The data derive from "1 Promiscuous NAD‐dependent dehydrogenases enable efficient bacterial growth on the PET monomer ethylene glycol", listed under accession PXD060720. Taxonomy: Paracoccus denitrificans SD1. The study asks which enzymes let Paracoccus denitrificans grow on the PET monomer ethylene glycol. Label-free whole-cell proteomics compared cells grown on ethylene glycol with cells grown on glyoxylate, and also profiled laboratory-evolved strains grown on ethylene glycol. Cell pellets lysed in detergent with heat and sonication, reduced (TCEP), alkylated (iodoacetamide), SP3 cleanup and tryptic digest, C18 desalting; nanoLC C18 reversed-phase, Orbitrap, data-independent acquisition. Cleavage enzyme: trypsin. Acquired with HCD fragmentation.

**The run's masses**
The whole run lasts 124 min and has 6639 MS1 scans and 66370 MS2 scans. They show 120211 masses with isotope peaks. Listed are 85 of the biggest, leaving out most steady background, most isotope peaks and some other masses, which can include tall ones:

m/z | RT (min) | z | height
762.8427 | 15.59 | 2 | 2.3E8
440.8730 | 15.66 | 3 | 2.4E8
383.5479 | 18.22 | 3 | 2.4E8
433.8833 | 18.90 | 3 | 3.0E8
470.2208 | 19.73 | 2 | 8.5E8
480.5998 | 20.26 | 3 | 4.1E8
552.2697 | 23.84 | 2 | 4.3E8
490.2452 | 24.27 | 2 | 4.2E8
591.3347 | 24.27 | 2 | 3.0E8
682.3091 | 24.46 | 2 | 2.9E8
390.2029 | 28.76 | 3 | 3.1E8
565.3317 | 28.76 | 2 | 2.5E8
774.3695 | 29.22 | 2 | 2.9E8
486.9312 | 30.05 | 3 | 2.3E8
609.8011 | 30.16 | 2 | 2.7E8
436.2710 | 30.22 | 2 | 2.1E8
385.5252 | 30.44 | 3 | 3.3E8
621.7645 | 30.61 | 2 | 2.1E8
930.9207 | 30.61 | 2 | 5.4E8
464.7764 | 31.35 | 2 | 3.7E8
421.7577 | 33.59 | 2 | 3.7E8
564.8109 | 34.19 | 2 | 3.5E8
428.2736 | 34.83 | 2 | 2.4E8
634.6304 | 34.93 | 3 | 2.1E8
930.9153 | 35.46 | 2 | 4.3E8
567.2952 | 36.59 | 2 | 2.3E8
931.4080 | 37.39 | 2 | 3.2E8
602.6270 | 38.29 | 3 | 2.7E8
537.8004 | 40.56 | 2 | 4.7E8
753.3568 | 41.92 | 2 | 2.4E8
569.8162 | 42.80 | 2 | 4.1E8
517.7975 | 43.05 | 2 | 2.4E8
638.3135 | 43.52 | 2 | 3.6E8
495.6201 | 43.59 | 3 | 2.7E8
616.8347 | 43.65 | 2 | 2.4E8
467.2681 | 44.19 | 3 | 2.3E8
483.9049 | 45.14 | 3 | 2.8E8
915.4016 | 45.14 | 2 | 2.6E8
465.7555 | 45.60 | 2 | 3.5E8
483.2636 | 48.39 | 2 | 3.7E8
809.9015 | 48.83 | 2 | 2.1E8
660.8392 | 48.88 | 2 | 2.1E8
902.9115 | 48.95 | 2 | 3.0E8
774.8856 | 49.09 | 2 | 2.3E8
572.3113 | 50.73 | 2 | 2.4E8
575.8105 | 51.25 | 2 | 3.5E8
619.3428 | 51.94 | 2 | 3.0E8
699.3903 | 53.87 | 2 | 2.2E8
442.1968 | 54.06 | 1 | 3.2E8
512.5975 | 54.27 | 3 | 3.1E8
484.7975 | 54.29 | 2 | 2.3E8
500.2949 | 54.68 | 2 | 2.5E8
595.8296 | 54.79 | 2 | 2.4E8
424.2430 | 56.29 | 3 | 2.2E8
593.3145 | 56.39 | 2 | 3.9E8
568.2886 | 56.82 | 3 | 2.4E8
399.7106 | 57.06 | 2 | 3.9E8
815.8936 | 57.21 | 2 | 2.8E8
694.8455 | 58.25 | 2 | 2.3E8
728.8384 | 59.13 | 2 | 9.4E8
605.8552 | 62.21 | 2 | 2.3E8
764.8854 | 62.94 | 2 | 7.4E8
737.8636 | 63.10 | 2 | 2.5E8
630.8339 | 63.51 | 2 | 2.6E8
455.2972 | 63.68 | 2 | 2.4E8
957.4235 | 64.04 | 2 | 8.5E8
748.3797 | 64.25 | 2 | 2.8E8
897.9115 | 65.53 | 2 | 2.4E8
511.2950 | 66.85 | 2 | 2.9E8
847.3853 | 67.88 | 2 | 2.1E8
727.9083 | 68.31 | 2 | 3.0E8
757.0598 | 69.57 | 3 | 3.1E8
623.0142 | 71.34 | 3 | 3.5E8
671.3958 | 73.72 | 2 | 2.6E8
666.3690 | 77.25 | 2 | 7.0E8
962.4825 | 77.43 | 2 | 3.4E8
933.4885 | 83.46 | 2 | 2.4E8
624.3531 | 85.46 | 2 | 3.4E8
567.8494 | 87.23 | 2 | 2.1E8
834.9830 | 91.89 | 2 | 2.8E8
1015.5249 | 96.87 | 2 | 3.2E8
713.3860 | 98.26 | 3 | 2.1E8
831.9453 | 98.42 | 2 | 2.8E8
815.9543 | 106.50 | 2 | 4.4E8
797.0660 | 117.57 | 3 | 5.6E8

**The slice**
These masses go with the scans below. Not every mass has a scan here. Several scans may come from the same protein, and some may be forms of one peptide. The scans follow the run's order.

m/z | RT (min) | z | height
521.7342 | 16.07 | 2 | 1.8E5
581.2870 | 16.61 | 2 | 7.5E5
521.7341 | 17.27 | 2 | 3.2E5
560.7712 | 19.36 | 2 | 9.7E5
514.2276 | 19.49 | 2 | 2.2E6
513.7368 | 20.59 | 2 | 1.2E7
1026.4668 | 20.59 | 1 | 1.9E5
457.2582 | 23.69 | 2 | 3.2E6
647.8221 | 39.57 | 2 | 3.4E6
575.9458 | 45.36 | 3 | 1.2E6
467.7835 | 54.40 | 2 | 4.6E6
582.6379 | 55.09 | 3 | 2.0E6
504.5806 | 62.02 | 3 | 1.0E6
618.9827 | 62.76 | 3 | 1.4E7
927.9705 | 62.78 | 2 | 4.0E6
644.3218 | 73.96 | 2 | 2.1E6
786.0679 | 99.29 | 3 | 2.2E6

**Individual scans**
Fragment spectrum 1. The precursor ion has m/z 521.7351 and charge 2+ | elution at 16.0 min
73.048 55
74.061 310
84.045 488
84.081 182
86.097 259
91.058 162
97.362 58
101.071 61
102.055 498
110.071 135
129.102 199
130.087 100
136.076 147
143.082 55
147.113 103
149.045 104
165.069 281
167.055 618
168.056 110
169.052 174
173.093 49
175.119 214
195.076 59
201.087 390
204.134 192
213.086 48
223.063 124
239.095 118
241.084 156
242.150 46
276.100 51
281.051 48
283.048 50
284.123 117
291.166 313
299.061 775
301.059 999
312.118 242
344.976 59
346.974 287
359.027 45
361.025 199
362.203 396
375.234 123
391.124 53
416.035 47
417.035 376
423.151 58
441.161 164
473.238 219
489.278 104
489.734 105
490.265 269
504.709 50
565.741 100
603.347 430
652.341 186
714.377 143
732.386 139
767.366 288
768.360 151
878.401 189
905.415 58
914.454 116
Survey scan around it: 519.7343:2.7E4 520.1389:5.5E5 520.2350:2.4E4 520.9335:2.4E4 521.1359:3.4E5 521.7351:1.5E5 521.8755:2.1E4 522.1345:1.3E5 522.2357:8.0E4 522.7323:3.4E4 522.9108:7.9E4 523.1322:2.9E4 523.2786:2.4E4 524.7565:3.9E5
Matched peaks: 84.05 [immonium Q-NH3], 86.10 [immonium L/I], 101.07 [immonium Q], 136.08 [immonium Y], 175.12 [y1], 276.10 [b2], 375.23 [y3], 391.12 [b3], 489.28 [y4], 489.73 [prec-CH4SO(2+)], 652.34 [y5], 767.37 [y6], 878.40 [y7-NH3]
Matches:
1) M[+15.9949]QDYNSIR 90%
Protein: Bax inhibitor-1/YccA family protein (Pden_1390, A1B1U7)

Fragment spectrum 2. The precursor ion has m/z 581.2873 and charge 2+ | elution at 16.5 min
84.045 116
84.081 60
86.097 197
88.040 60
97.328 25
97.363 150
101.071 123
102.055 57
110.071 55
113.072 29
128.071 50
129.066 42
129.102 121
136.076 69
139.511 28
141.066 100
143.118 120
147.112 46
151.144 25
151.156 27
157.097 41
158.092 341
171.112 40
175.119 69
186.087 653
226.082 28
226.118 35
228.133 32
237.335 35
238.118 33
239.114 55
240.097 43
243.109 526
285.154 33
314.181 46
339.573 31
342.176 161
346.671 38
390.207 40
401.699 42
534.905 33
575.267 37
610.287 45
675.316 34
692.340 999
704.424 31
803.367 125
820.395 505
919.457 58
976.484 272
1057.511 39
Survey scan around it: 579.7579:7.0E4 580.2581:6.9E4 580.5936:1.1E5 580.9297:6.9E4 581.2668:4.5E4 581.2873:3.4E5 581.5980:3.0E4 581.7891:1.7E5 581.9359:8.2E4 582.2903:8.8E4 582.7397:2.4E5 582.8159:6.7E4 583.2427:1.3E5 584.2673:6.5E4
Matched peaks: 84.05 [immonium Q-NH3], 101.07 [immonium Q], 129.07 [AG internal], 129.10 [GV-CO internal], 157.10 [GV internal], 158.09 [a2], 175.12 [y1], 186.09 [b2], 226.08 [b3-NH3], 226.12 [QP internal], 228.13 [VQ internal], 243.11 [b3], 285.15 [GVQ internal], 314.18 [a4], 342.18 [b4], 346.67 [y6(2+)], 401.70 [y7-H2O(2+)], 675.32 [y6-NH3], 692.34 [y6], 803.37 [y7-NH3], 820.40 [y7], 919.46 [y8], 976.48 [y9]
Matches:
1) NAGVQPSTMTR 99%
Protein: Transcriptional regulator, RpiR family (Pden_3797, A1B8L9)

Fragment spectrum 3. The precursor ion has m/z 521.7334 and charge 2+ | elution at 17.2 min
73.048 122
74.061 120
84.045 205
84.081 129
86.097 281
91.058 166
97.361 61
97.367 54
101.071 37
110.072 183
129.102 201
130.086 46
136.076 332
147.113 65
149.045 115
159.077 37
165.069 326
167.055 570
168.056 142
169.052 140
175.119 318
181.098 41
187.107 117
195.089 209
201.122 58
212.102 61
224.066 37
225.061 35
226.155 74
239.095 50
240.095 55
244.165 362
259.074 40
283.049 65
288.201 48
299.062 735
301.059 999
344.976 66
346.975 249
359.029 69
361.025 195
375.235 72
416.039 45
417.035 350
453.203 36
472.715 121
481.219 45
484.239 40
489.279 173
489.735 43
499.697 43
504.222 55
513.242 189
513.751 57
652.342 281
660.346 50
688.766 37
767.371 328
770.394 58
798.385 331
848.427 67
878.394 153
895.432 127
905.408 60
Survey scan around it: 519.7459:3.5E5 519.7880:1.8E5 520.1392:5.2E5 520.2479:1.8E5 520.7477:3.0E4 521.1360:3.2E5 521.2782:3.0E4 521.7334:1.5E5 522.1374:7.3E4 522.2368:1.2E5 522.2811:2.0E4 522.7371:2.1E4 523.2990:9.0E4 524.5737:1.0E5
Same precursor as scan 1. Recurring here: scan 1's y1, y3, y4, y5 and y6.
Matched peaks: 84.05 [immonium Q-NH3], 86.10 [immonium L/I], 101.07 [immonium Q], 136.08 [immonium Y], 175.12 [y1], 212.10 [b2-CH4SO], 259.07 [b2-NH3], 288.20 [y2], 375.24 [y3], 489.28 [y4], 489.74 [prec-CH4SO(2+)], 652.34 [y5], 767.37 [y6], 878.39 [y7-NH3], 895.43 [y7]
Matches:
1) M[+15.9949]QDYNSIR 99%
Protein: Bax inhibitor-1/YccA family protein (Pden_1390, A1B1U7)

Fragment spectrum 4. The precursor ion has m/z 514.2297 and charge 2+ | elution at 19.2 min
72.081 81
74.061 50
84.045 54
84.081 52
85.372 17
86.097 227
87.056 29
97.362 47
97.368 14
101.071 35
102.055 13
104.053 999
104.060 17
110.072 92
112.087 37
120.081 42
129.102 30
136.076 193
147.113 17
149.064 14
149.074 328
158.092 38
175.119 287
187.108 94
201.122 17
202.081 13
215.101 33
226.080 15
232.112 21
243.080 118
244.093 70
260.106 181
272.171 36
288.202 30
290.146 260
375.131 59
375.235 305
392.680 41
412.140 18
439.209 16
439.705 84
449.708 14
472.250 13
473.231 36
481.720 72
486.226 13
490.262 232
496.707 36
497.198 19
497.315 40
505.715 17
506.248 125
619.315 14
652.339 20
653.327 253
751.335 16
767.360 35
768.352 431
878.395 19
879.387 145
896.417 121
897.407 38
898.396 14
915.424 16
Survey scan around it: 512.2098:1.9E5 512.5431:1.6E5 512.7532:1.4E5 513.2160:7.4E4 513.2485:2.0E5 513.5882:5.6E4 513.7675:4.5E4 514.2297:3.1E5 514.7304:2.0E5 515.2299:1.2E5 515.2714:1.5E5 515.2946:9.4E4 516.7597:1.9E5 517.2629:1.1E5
Against scan 3, this peptide measures about 15.01 Da lighter. The peaks in common include that scan's y1, y2 and y3.
Matched peaks: 84.05 [immonium Q-NH3], 86.10 [immonium L/I], 101.07 [immonium Q], 104.05 [immonium M], 112.09 [immonium R-NH3], 136.08 [immonium Y], 158.09 [y1-NH3], 175.12 [y1], 201.12 [SI internal], 232.11 [a2], 243.08 [b2-NH3], 244.09 [QD internal], 260.11 [b2], 288.20 [y2], 375.13 [b3], 375.24 [y3], 439.71 [y7-H2O(2+)], 472.25 [y4-H2O], 473.23 [y4-NH3], 490.26 [y4], 505.72 [prec-NH3(2+)], 653.33 [y5], 768.35 [y6], 878.40 [y7-H2O], 879.39 [y7-NH3], 896.42 [y7]
Matches:
1) MQDYN[+0.9840]SIR 99%
Protein: Bax inhibitor-1/YccA family protein (Pden_1390, A1B1U7)

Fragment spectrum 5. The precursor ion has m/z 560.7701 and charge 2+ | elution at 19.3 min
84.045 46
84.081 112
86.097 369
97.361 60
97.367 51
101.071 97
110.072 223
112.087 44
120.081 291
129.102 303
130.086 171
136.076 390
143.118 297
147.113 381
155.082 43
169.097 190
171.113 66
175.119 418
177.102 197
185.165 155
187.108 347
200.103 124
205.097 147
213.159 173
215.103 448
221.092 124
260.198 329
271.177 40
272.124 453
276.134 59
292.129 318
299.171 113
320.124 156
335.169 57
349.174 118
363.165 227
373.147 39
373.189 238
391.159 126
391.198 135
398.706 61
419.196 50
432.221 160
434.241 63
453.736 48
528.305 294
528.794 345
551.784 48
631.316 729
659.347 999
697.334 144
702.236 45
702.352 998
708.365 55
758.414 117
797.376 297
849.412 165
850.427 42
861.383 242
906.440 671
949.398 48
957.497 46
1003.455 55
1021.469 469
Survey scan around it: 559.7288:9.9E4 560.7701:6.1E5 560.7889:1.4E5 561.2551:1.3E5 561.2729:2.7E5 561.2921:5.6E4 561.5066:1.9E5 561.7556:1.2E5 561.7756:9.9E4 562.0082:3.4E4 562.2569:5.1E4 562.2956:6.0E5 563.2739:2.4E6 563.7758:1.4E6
Matched peaks: 84.05 [immonium E-H2O], 101.07 [immonium Q], 112.09 [immonium R-NH3], 120.08 [immonium F], 175.12 [y1], 187.11 [a2], 215.10 [b2], 272.12 [b3], 276.13 [GFA internal], 320.12 [DGF internal], 391.16 [DGFA internal], 391.20 [a4], 419.20 [b4], 432.22 [y3], 631.32 [y5], 702.35 [y6], 906.44 [y8], 1003.46 [y9-H2O], 1021.47 [y9]
Matches:
1) VDGFAAQQER 99%
Protein: Transcriptional regulator, RpiR family (Pden_3797, A1B8L9)
Likely also present: YGAAVPASASAR, charge 2, m/z 560.79; its peaks: 221.09 [b2], 292.13 [b3], 363.17 [b4], 659.35 [y7], 758.41 [y8]

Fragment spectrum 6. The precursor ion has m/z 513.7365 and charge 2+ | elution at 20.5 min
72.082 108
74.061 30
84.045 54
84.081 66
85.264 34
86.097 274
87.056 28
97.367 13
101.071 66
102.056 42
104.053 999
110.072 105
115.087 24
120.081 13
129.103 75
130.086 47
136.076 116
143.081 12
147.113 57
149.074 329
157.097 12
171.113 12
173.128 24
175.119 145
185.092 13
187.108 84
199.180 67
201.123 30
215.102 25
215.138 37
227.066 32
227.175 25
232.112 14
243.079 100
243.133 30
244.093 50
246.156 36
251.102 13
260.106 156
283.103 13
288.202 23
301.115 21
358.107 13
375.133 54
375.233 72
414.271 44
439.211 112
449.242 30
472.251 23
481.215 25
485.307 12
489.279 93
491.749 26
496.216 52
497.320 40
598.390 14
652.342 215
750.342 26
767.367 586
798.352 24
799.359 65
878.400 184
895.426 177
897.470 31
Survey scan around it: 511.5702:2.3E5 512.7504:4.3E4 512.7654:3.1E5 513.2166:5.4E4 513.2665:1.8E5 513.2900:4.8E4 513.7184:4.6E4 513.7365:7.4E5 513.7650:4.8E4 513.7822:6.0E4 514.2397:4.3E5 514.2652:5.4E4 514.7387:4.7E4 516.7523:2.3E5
Compared with scan 4, this peptide measures about 0.99 Da lighter. Shared peaks include scan 4's b2, b3, y1, y2 and y3. Moved by the same mass: that scan's y4 to 489.28, y5 to 652.34, y6 to 767.37, y7 to 895.43.
Matched peaks: 84.05 [immonium Q-NH3], 86.10 [immonium L/I], 87.06 [immonium N], 101.07 [immonium Q], 104.05 [immonium M], 136.08 [immonium Y], 173.13 [SI-CO internal], 175.12 [y1], 201.12 [SI internal], 232.11 [a2], 243.08 [b2-NH3], 244.09 [QD internal], 260.11 [b2], 288.20 [y2], 358.11 [b3-NH3], 375.13 [b3], 375.23 [y3], 439.21 [y7-H2O(2+)], 472.25 [y4-NH3], 489.28 [y4], 652.34 [y5], 750.34 [y6-NH3], 767.37 [y6], 878.40 [y7-NH3], 895.43 [y7]
Matches:
1) MQDYNSIR 99%
Protein: Bax inhibitor-1/YccA family protein (Pden_1390, A1B1U7)

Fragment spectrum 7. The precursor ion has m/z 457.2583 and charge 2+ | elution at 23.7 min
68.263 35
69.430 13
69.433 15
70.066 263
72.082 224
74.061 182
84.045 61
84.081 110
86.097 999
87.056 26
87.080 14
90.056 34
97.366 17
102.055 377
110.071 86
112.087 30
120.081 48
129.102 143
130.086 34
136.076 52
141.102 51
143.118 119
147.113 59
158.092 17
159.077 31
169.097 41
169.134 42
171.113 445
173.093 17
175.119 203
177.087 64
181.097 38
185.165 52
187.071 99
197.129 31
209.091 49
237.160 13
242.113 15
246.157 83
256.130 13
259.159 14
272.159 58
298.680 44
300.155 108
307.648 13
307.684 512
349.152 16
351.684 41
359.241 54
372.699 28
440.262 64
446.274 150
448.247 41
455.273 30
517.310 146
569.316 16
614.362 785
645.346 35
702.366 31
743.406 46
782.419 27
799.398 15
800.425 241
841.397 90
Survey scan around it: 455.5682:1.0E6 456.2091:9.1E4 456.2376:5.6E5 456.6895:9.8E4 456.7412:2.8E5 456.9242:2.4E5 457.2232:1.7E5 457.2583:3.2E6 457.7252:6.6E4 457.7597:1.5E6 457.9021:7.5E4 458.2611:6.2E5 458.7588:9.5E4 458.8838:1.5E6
Matched peaks: 70.07 [immonium P], 84.05 [immonium E-H2O], 86.10 [immonium L/I], 102.06 [immonium E], 112.09 [immonium R-NH3], 141.10 [PA-CO internal], 143.12 [a2], 158.09 [y1-NH3], 159.08 [AS internal], 169.10 [PA internal], 171.11 [b2], 175.12 [y1], 187.07 [GE internal], 246.16 [y2], 256.13 [PAS internal], 259.16 [y5(2+)], 272.16 [a3], 298.68 [y6-H2O(2+)], 300.16 [b3], 307.68 [y6(2+)], 359.24 [y3], 446.27 [y4], 517.31 [y5], 614.36 [y6], 743.41 [y7], 782.42 [y8-H2O], 800.43 [y8]
Matches:
1) LGEPASIAR 99%
Protein: Transcriptional regulator, RpiR family (Pden_3797, A1B8L9)

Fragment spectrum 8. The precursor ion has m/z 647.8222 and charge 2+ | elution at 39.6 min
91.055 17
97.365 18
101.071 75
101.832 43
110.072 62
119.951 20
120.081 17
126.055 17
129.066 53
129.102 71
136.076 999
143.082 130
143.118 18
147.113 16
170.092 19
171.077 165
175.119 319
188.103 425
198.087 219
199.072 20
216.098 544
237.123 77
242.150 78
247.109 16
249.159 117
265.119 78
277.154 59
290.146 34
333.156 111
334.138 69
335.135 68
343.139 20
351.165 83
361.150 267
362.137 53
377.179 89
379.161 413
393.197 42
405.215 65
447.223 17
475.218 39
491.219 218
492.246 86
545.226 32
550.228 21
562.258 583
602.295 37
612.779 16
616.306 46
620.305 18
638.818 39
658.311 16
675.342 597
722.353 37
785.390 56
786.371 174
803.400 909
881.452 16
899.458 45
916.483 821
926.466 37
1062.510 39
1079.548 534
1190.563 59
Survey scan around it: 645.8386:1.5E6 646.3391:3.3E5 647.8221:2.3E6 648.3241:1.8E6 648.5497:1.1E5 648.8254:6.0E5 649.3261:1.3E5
Matched peaks: 101.07 [immonium Q], 136.08 [immonium Y], 175.12 [y1], 188.10 [a2], 198.09 [b2-H2O], 199.07 [b2-NH3], 216.10 [b2], 237.12 [TY-CO internal], 242.15 [LQ internal], 247.11 [TY-H2O internal], 249.16 [YL-CO internal], 265.12 [TY internal], 277.15 [YL internal], 290.15 [y2], 351.17 [a3], 361.15 [b3-H2O], 362.14 [b3-NH3], 377.18 [y3], 379.16 [b3], 393.20 [y7-H2O(2+)], 405.22 [YLQ internal], 475.22 [b4-NH3], 491.22 [y4], 492.25 [b4], 545.23 [y5-NH3], 562.26 [y5], 602.30 [b5-H2O], 620.31 [b5], 638.82 [prec-H2O(2+)], 658.31 [y6-NH3], 675.34 [y6], 785.39 [y7-H2O], 786.37 [y7-NH3], 803.40 [y7], 899.46 [y8-NH3], 916.48 [y8], 1079.55 [y9]
Matches:
1) NTYLQLANSDR 99%
Protein: Bax inhibitor-1/YccA family protein (Pden_1390, A1B1U7)

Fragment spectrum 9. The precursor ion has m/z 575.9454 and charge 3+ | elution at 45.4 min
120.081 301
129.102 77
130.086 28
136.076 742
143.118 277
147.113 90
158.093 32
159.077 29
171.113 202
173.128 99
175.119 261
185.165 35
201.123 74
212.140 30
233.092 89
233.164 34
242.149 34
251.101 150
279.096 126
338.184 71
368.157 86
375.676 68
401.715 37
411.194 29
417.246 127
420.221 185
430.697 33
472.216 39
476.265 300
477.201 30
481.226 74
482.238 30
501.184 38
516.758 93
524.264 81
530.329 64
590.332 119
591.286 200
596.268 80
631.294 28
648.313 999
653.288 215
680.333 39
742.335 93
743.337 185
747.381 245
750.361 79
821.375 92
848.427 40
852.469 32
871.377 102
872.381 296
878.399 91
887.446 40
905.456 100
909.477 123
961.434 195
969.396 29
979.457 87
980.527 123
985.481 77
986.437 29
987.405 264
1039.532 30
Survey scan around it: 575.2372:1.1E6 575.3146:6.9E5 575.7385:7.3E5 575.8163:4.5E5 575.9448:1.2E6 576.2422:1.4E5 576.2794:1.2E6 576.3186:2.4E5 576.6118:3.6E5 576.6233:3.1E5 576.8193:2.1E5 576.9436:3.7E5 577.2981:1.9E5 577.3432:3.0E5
Matched peaks: 143.12 [GL-CO internal], 158.09 [y1-NH3], 159.08 [GT internal], 171.11 [GL internal], 173.13 [TV-CO internal], 175.12 [y1], 201.12 [TV internal], 368.16 [b3], 375.68 [b7(2+)], 411.19 [b8(2+)], 430.70 [b9-H2O(2+)], 476.27 [y4], 481.23 [b10-H2O(2+)], 591.29 [y5], 596.27 [b5], 631.29 [y6-NH3], 648.31 [y6], 653.29 [b6], 747.38 [y7], 821.38 [b8], 848.43 [y8], 878.40 [b9], 887.45 [y9-H2O], 905.46 [y9], 961.43 [b10-H2O], 979.46 [b10]
Matches:
1) TEHLDGPAGTVGDGLMR 99%
Protein: Transcriptional regulator, RpiR family (Pden_3797, A1B8L9)

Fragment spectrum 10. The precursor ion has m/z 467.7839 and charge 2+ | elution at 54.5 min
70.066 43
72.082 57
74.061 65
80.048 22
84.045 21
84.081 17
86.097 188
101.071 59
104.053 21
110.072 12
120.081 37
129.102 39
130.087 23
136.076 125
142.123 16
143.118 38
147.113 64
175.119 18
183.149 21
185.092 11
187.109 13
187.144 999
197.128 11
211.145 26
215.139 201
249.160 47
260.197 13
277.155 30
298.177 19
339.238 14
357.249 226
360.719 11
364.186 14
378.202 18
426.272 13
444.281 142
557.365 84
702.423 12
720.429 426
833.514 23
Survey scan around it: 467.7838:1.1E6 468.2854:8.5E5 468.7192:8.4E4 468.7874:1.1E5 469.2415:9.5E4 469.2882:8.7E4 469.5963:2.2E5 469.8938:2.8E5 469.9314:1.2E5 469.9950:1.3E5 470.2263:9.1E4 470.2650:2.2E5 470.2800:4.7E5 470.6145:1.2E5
Matched peaks: 70.07 [immonium P], 74.06 [a1], 84.08 [immonium K-NH3], 86.10 [immonium L/I], 129.10 [y1-H2O], 130.09 [y1-NH3], 136.08 [immonium Y], 147.11 [y1], 183.15 [PL-CO internal], 185.09 [SP internal], 187.14 [a2], 197.13 [b2-H2O], 211.15 [PL internal], 215.14 [b2], 249.16 [LY-CO internal], 260.20 [y2], 277.16 [LY internal], 298.18 [LSP internal], 339.24 [y3-H2O], 357.25 [y3], 360.72 [y6(2+)], 364.19 [YLS internal], 378.20 [b3], 426.27 [y4-H2O], 444.28 [y4], 557.37 [y5], 702.42 [y6-H2O], 720.43 [y6], 833.51 [y7]
Matches:
1) TLYLSPLK 99%
Protein: Bax inhibitor-1/YccA family protein (Pden_1390, A1B1U7)

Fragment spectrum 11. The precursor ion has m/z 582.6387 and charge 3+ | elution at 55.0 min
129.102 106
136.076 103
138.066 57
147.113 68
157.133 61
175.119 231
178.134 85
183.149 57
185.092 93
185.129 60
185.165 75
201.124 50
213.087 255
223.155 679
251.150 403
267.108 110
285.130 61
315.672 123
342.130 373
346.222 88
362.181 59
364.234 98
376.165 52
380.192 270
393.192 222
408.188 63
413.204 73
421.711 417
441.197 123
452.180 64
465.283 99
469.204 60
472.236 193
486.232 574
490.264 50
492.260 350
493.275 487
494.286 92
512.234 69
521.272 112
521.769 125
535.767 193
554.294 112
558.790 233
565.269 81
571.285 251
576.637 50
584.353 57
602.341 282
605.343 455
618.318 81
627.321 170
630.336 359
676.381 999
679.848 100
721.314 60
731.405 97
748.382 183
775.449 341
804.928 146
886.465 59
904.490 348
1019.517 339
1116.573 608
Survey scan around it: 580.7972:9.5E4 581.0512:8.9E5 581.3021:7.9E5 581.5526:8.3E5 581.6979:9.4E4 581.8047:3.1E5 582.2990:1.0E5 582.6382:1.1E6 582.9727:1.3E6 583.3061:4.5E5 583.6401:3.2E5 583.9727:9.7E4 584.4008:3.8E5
Matched peaks: 157.13 [AL-CO internal], 175.12 [y1], 185.09 [PD-CO internal], 185.13 [AL internal], 213.09 [PD internal], 223.16 [a2], 251.15 [b2], 267.11 [EH internal], 315.67 [b5(2+)], 342.13 [PDE internal], 346.22 [b3-H2O], 362.18 [LEH-H2O internal], 364.23 [b3], 376.17 [y3-NH3], 380.19 [LEH internal], 393.19 [y3], 421.71 [b7(2+)], 441.20 [PDEV internal], 465.28 [a4], 486.23 [b8(2+)], 492.26 [y4], 493.28 [b4], 512.23 [PDEVA internal], 535.77 [b9(2+)], 558.79 [y10(2+)], 571.29 [b10(2+)], 576.64 [prec-H2O(3+)], 602.34 [a5], 605.34 [y5], 618.32 [y11-H2O(2+)], 627.32 [y11(2+)], 630.34 [b5], 676.38 [y6], 748.38 [y13(2+)], 775.45 [y7], 804.93 [y14(2+)], 904.49 [y8], 1019.52 [y9], 1116.57 [y10]
Matches:
1) HILEHPDEVALVSMR 99%
Protein: Transcriptional regulator, RpiR family (Pden_3797, A1B8L9)

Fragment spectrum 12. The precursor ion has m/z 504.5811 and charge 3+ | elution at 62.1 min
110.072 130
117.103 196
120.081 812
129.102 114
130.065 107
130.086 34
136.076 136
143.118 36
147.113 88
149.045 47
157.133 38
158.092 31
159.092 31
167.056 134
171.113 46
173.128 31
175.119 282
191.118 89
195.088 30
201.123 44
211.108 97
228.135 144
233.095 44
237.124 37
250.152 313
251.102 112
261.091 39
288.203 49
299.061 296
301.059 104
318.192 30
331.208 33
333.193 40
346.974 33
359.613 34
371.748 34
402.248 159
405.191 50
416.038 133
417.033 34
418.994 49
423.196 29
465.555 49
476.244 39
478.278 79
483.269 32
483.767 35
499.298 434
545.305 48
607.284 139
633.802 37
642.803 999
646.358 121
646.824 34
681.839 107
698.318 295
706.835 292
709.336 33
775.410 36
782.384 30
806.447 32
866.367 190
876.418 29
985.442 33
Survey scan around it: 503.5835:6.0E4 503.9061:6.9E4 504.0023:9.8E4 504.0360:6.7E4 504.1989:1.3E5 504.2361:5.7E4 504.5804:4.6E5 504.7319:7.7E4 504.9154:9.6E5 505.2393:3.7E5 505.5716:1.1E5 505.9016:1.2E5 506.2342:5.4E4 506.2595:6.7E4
Matched peaks: nothing assigned
Matches: no confident match

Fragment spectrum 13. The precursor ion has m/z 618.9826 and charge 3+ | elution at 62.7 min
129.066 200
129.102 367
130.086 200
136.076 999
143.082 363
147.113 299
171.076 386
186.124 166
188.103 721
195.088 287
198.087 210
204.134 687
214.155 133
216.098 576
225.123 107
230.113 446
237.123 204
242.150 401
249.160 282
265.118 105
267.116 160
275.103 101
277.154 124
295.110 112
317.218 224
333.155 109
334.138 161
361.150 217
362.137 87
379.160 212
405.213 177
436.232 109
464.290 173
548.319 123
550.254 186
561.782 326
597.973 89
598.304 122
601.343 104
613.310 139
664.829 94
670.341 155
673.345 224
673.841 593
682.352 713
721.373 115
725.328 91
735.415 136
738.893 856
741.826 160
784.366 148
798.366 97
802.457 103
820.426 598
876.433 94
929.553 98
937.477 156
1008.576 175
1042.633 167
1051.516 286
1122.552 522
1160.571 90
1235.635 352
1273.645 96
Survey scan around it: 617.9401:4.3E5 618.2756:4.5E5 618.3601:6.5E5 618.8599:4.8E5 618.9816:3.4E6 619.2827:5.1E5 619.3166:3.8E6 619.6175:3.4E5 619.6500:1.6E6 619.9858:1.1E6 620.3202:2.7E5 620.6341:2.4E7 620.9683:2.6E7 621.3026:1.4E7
Relative to scan 8, this peptide measures about 560.30 Da heavier. Recurring here: scan 8's b2 and b3. Shifted by that mass: scan 8's y1 to 735.42 (y6 here), y3 to 937.48 (y8 here), y4 to 1051.52 (y9 here), y5 to 1122.55 (y10 here), y6 to 1235.64 (y11 here).
Matched peaks: 129.10 [y1-H2O], 130.09 [y1-NH3], 136.08 [immonium Y], 147.11 [y1], 186.12 [y2-H2O], 188.10 [a2], 198.09 [b2-H2O], 204.13 [y2], 214.16 [LQ-CO internal], 216.10 [b2], 237.12 [TY-CO internal], 242.15 [LQ internal], 249.16 [YL-CO internal], 265.12 [TY internal], 277.15 [YL internal], 317.22 [y3], 361.15 [b3-H2O], 362.14 [b3-NH3], 379.16 [b3], 405.21 [YLQ internal], 464.29 [y4], 561.78 [y10(2+)], 613.31 [prec-NH3(3+)], 673.35 [y12-H2O(2+)], 673.84 [y12-NH3(2+)], 682.35 [y12(2+)], 735.42 [y6], 738.89 [y13(2+)], 820.43 [y14(2+)], 937.48 [y8], 1051.52 [y9], 1122.55 [y10], 1235.64 [y11]
Matches:
1) NTYLQLANSDRDFLGK 99%
Protein: Bax inhibitor-1/YccA family protein (Pden_1390, A1B1U7)

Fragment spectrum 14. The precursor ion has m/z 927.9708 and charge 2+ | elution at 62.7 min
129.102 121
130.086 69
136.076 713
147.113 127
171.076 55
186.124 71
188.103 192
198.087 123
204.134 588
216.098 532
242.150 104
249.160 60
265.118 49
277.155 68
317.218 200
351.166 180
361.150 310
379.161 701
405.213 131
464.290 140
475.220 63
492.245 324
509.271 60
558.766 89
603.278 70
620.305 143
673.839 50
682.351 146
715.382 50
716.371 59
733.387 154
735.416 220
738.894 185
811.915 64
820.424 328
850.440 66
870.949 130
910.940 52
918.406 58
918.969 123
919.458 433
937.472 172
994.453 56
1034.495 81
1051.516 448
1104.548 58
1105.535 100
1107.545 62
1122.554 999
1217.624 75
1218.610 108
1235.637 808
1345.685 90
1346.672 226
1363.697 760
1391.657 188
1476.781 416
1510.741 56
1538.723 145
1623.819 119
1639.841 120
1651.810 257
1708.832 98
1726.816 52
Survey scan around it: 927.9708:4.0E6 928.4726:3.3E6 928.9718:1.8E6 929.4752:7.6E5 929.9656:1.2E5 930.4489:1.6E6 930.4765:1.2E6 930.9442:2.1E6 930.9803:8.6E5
The same neutral mass as scan 13, at another charge and at about the same time. Shared peaks include that scan's y6, y8, y9, y10, y11, y12(2+), y13(2+) and y14(2+).
Matched peaks: 129.10 [y1-H2O], 130.09 [y1-NH3], 136.08 [immonium Y], 147.11 [y1], 186.12 [y2-H2O], 188.10 [a2], 198.09 [b2-H2O], 204.13 [y2], 216.10 [b2], 242.15 [LQ internal], 249.16 [YL-CO internal], 265.12 [TY internal], 277.16 [YL internal], 317.22 [y3], 351.17 [a3], 361.15 [b3-H2O], 379.16 [b3], 405.21 [YLQ internal], 464.29 [y4], 475.22 [b4-NH3], 492.25 [b4], 603.28 [b5-NH3], 620.31 [b5], 673.84 [y12-NH3(2+)], 682.35 [y12(2+)], 715.38 [b6-H2O], 733.39 [b6], 735.42 [y6], 738.89 [y13(2+)], 811.92 [y14-NH3(2+)], 820.42 [y14(2+)], 850.44 [y7], 870.95 [y15(2+)], 918.97 [prec-H2O(2+)], 919.46 [prec-NH3(2+)], 937.47 [y8], 1034.50 [y9-NH3], 1051.52 [y9], 1104.55 [y10-H2O], 1105.54 [y10-NH3], 1122.55 [y10], 1217.62 [y11-H2O], 1218.61 [y11-NH3], 1235.64 [y11], 1345.69 [y12-H2O], 1346.67 [y12-NH3], 1363.70 [y12], 1391.66 [b12], 1476.78 [y13], 1538.72 [b13], 1623.82 [a14], 1639.84 [y14], 1651.81 [b14], 1708.83 [b15]
Matches:
1) NTYLQLANSDRDFLGK 99%
Protein: Bax inhibitor-1/YccA family protein (Pden_1390, A1B1U7)

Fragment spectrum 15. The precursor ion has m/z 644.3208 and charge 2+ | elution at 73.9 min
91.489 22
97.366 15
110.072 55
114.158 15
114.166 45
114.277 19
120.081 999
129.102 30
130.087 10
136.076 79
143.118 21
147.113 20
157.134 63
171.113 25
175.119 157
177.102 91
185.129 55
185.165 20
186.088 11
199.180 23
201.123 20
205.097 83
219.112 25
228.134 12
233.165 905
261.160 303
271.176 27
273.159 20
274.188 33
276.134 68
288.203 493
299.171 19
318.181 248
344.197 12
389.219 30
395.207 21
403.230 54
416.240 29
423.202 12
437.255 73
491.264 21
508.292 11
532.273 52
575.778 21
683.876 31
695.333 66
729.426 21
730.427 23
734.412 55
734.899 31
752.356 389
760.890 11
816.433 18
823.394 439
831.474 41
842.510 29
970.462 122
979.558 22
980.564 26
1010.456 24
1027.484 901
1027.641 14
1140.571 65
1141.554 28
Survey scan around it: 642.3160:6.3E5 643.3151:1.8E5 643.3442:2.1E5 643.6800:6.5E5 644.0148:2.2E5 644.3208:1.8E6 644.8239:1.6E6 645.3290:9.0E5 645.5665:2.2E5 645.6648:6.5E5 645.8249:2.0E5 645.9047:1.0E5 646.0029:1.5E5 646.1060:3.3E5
Matched peaks: 120.08 [immonium F], 136.08 [immonium Y], 143.12 [LG-CO internal], 171.11 [LG internal], 175.12 [y1], 177.10 [GF-CO internal], 205.10 [GF internal], 219.11 [FA internal], 233.17 [a2], 261.16 [b2], 271.18 [y2-NH3], 276.13 [GFA internal], 288.20 [y2], 318.18 [b3], 389.22 [LGFA internal], 403.23 [y3], 532.27 [y4], 695.33 [y5], 752.36 [y6], 823.39 [y7], 970.46 [y8], 1010.46 [y9-NH3], 1027.48 [y9], 1140.57 [y10]
Matches:
1) FLGFAGYEDIR 99%
Protein: Transcriptional regulator, RpiR family (Pden_3797, A1B8L9)

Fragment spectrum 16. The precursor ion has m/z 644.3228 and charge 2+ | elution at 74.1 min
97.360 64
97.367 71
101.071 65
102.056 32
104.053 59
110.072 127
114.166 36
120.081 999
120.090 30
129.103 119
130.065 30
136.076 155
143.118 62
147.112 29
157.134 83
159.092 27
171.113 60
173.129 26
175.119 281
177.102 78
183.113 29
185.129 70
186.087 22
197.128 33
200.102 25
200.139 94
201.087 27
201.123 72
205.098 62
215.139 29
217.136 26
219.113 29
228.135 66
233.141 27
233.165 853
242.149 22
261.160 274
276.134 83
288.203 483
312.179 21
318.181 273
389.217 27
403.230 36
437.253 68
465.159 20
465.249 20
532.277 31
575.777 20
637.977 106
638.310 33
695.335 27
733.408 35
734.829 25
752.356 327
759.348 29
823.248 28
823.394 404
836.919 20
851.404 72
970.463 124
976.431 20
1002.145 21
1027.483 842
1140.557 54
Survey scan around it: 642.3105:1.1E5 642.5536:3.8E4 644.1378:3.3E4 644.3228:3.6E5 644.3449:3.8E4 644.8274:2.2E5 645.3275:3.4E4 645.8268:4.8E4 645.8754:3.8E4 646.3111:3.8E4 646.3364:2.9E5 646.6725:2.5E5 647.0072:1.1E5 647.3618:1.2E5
The same precursor as scan 15 and at about the same time. The peaks in common include scan 15's y2, y3, y4, y5, y6, y7, y8 and y9.
Matched peaks: 102.06 [immonium E], 120.08 [immonium F], 136.08 [immonium Y], 143.12 [LG-CO internal], 171.11 [LG internal], 175.12 [y1], 177.10 [GF-CO internal], 205.10 [GF internal], 219.11 [FA internal], 233.17 [a2], 261.16 [b2], 276.13 [GFA internal], 288.20 [y2], 318.18 [b3], 389.22 [LGFA internal], 403.23 [y3], 437.25 [a4], 465.16 [GYED internal], 465.25 [b4], 532.28 [y4], 695.34 [y5], 752.36 [y6], 823.39 [y7], 970.46 [y8], 1027.48 [y9]
Matches:
1) FLGFAGYEDIR 99%
Protein: Transcriptional regulator, RpiR family (Pden_3797, A1B8L9)

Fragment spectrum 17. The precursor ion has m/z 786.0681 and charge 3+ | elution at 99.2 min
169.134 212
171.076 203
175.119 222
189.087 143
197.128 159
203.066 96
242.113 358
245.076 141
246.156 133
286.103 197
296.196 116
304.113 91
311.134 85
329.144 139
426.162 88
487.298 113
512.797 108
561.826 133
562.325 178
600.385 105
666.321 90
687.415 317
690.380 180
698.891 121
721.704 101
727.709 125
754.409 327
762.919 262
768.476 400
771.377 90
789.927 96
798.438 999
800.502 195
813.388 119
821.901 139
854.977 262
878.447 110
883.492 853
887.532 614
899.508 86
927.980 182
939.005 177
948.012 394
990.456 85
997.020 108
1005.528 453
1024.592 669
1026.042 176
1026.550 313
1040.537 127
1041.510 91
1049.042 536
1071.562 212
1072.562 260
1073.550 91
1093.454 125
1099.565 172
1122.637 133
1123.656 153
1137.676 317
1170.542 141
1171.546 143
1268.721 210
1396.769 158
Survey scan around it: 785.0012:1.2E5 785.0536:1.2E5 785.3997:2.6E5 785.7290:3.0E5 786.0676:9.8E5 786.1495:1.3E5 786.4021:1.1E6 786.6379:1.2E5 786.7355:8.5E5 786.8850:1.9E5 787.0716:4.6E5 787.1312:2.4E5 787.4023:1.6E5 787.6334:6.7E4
Matched peaks: 171.08 [ST-H2O internal], 175.12 [y1], 189.09 [ST internal], 203.07 [SD internal], 242.11 [b3-H2O], 245.08 [DE internal], 246.16 [y2], 286.10 [TSD-H2O internal], 304.11 [TSD internal], 329.14 [b4-H2O], 487.30 [y4], 512.80 [y9(2+)], 600.39 [y5], 687.42 [y6], 690.38 [y12-NH3(2+)], 698.89 [y12(2+)], 754.41 [y13-NH3(2+)], 762.92 [y13(2+)], 789.93 [y14-NH3(2+)], 798.44 [y14(2+)], 800.50 [y7], 854.98 [y15(2+)], 883.49 [y16(2+)], 887.53 [y8], 939.01 [y17-H2O(2+)], 948.01 [y17(2+)], 997.02 [y18-NH3(2+)], 1005.53 [y18(2+)], 1024.59 [y9], 1040.54 [y19-NH3(2+)], 1049.04 [y19(2+)], 1099.57 [y20(2+)], 1137.68 [y10], 1268.72 [y11], 1396.77 [y12]
Matches:
1) ASTSDEGLAQQMLHSLSLQIAR 99%
Protein: Transcriptional regulator, RpiR family (Pden_3797, A1B8L9)

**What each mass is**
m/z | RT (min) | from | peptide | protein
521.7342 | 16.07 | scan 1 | M[+15.9949]QDYNSIR | Bax inhibitor-1/YccA family protein (A1B1U7)
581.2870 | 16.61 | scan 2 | NAGVQPSTMTR | Transcriptional regulator, RpiR family (A1B8L9)
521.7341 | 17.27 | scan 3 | M[+15.9949]QDYNSIR | Bax inhibitor-1/YccA family protein (A1B1U7)
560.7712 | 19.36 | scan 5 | VDGFAAQQER | Transcriptional regulator, RpiR family (A1B8L9)
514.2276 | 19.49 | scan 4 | MQDYN[+0.9840]SIR | Bax inhibitor-1/YccA family protein (A1B1U7)
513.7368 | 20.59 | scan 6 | MQDYNSIR | Bax inhibitor-1/YccA family protein (A1B1U7)
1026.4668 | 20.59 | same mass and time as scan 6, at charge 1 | MQDYNSIR | Bax inhibitor-1/YccA family protein (A1B1U7)
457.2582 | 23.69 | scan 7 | LGEPASIAR | Transcriptional regulator, RpiR family (A1B8L9)
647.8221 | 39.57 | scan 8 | NTYLQLANSDR | Bax inhibitor-1/YccA family protein (A1B1U7)
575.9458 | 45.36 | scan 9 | TEHLDGPAGTVGDGLMR | Transcriptional regulator, RpiR family (A1B8L9)
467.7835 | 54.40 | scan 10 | TLYLSPLK | Bax inhibitor-1/YccA family protein (A1B1U7)
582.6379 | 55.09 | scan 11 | HILEHPDEVALVSMR | Transcriptional regulator, RpiR family (A1B8L9)
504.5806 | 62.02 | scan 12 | not assigned | -
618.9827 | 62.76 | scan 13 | NTYLQLANSDRDFLGK | Bax inhibitor-1/YccA family protein (A1B1U7)
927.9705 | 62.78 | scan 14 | NTYLQLANSDRDFLGK | Bax inhibitor-1/YccA family protein (A1B1U7)
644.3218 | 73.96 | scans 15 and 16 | FLGFAGYEDIR | Transcriptional regulator, RpiR family (A1B8L9)
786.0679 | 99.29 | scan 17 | ASTSDEGLAQQMLHSLSLQIAR | Transcriptional regulator, RpiR family (A1B8L9)

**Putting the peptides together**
- Scans 1, 3, 4, 6, 8, 10, 13 and 14: 4 peptides of Bax inhibitor-1/YccA family protein (Pden_1390, A1B1U7). These scans cover residues 1-8, 74-81 and 213-228 of its 256 residues.
- Scans 2, 5, 7, 9, 11, 15, 16 and 17: 7 peptides of Transcriptional regulator, RpiR family (Pden_3797, A1B8L9). These scans cover residues 43-57, 62-72, 76-86, 97-137 and 177-193 of its 305 residues.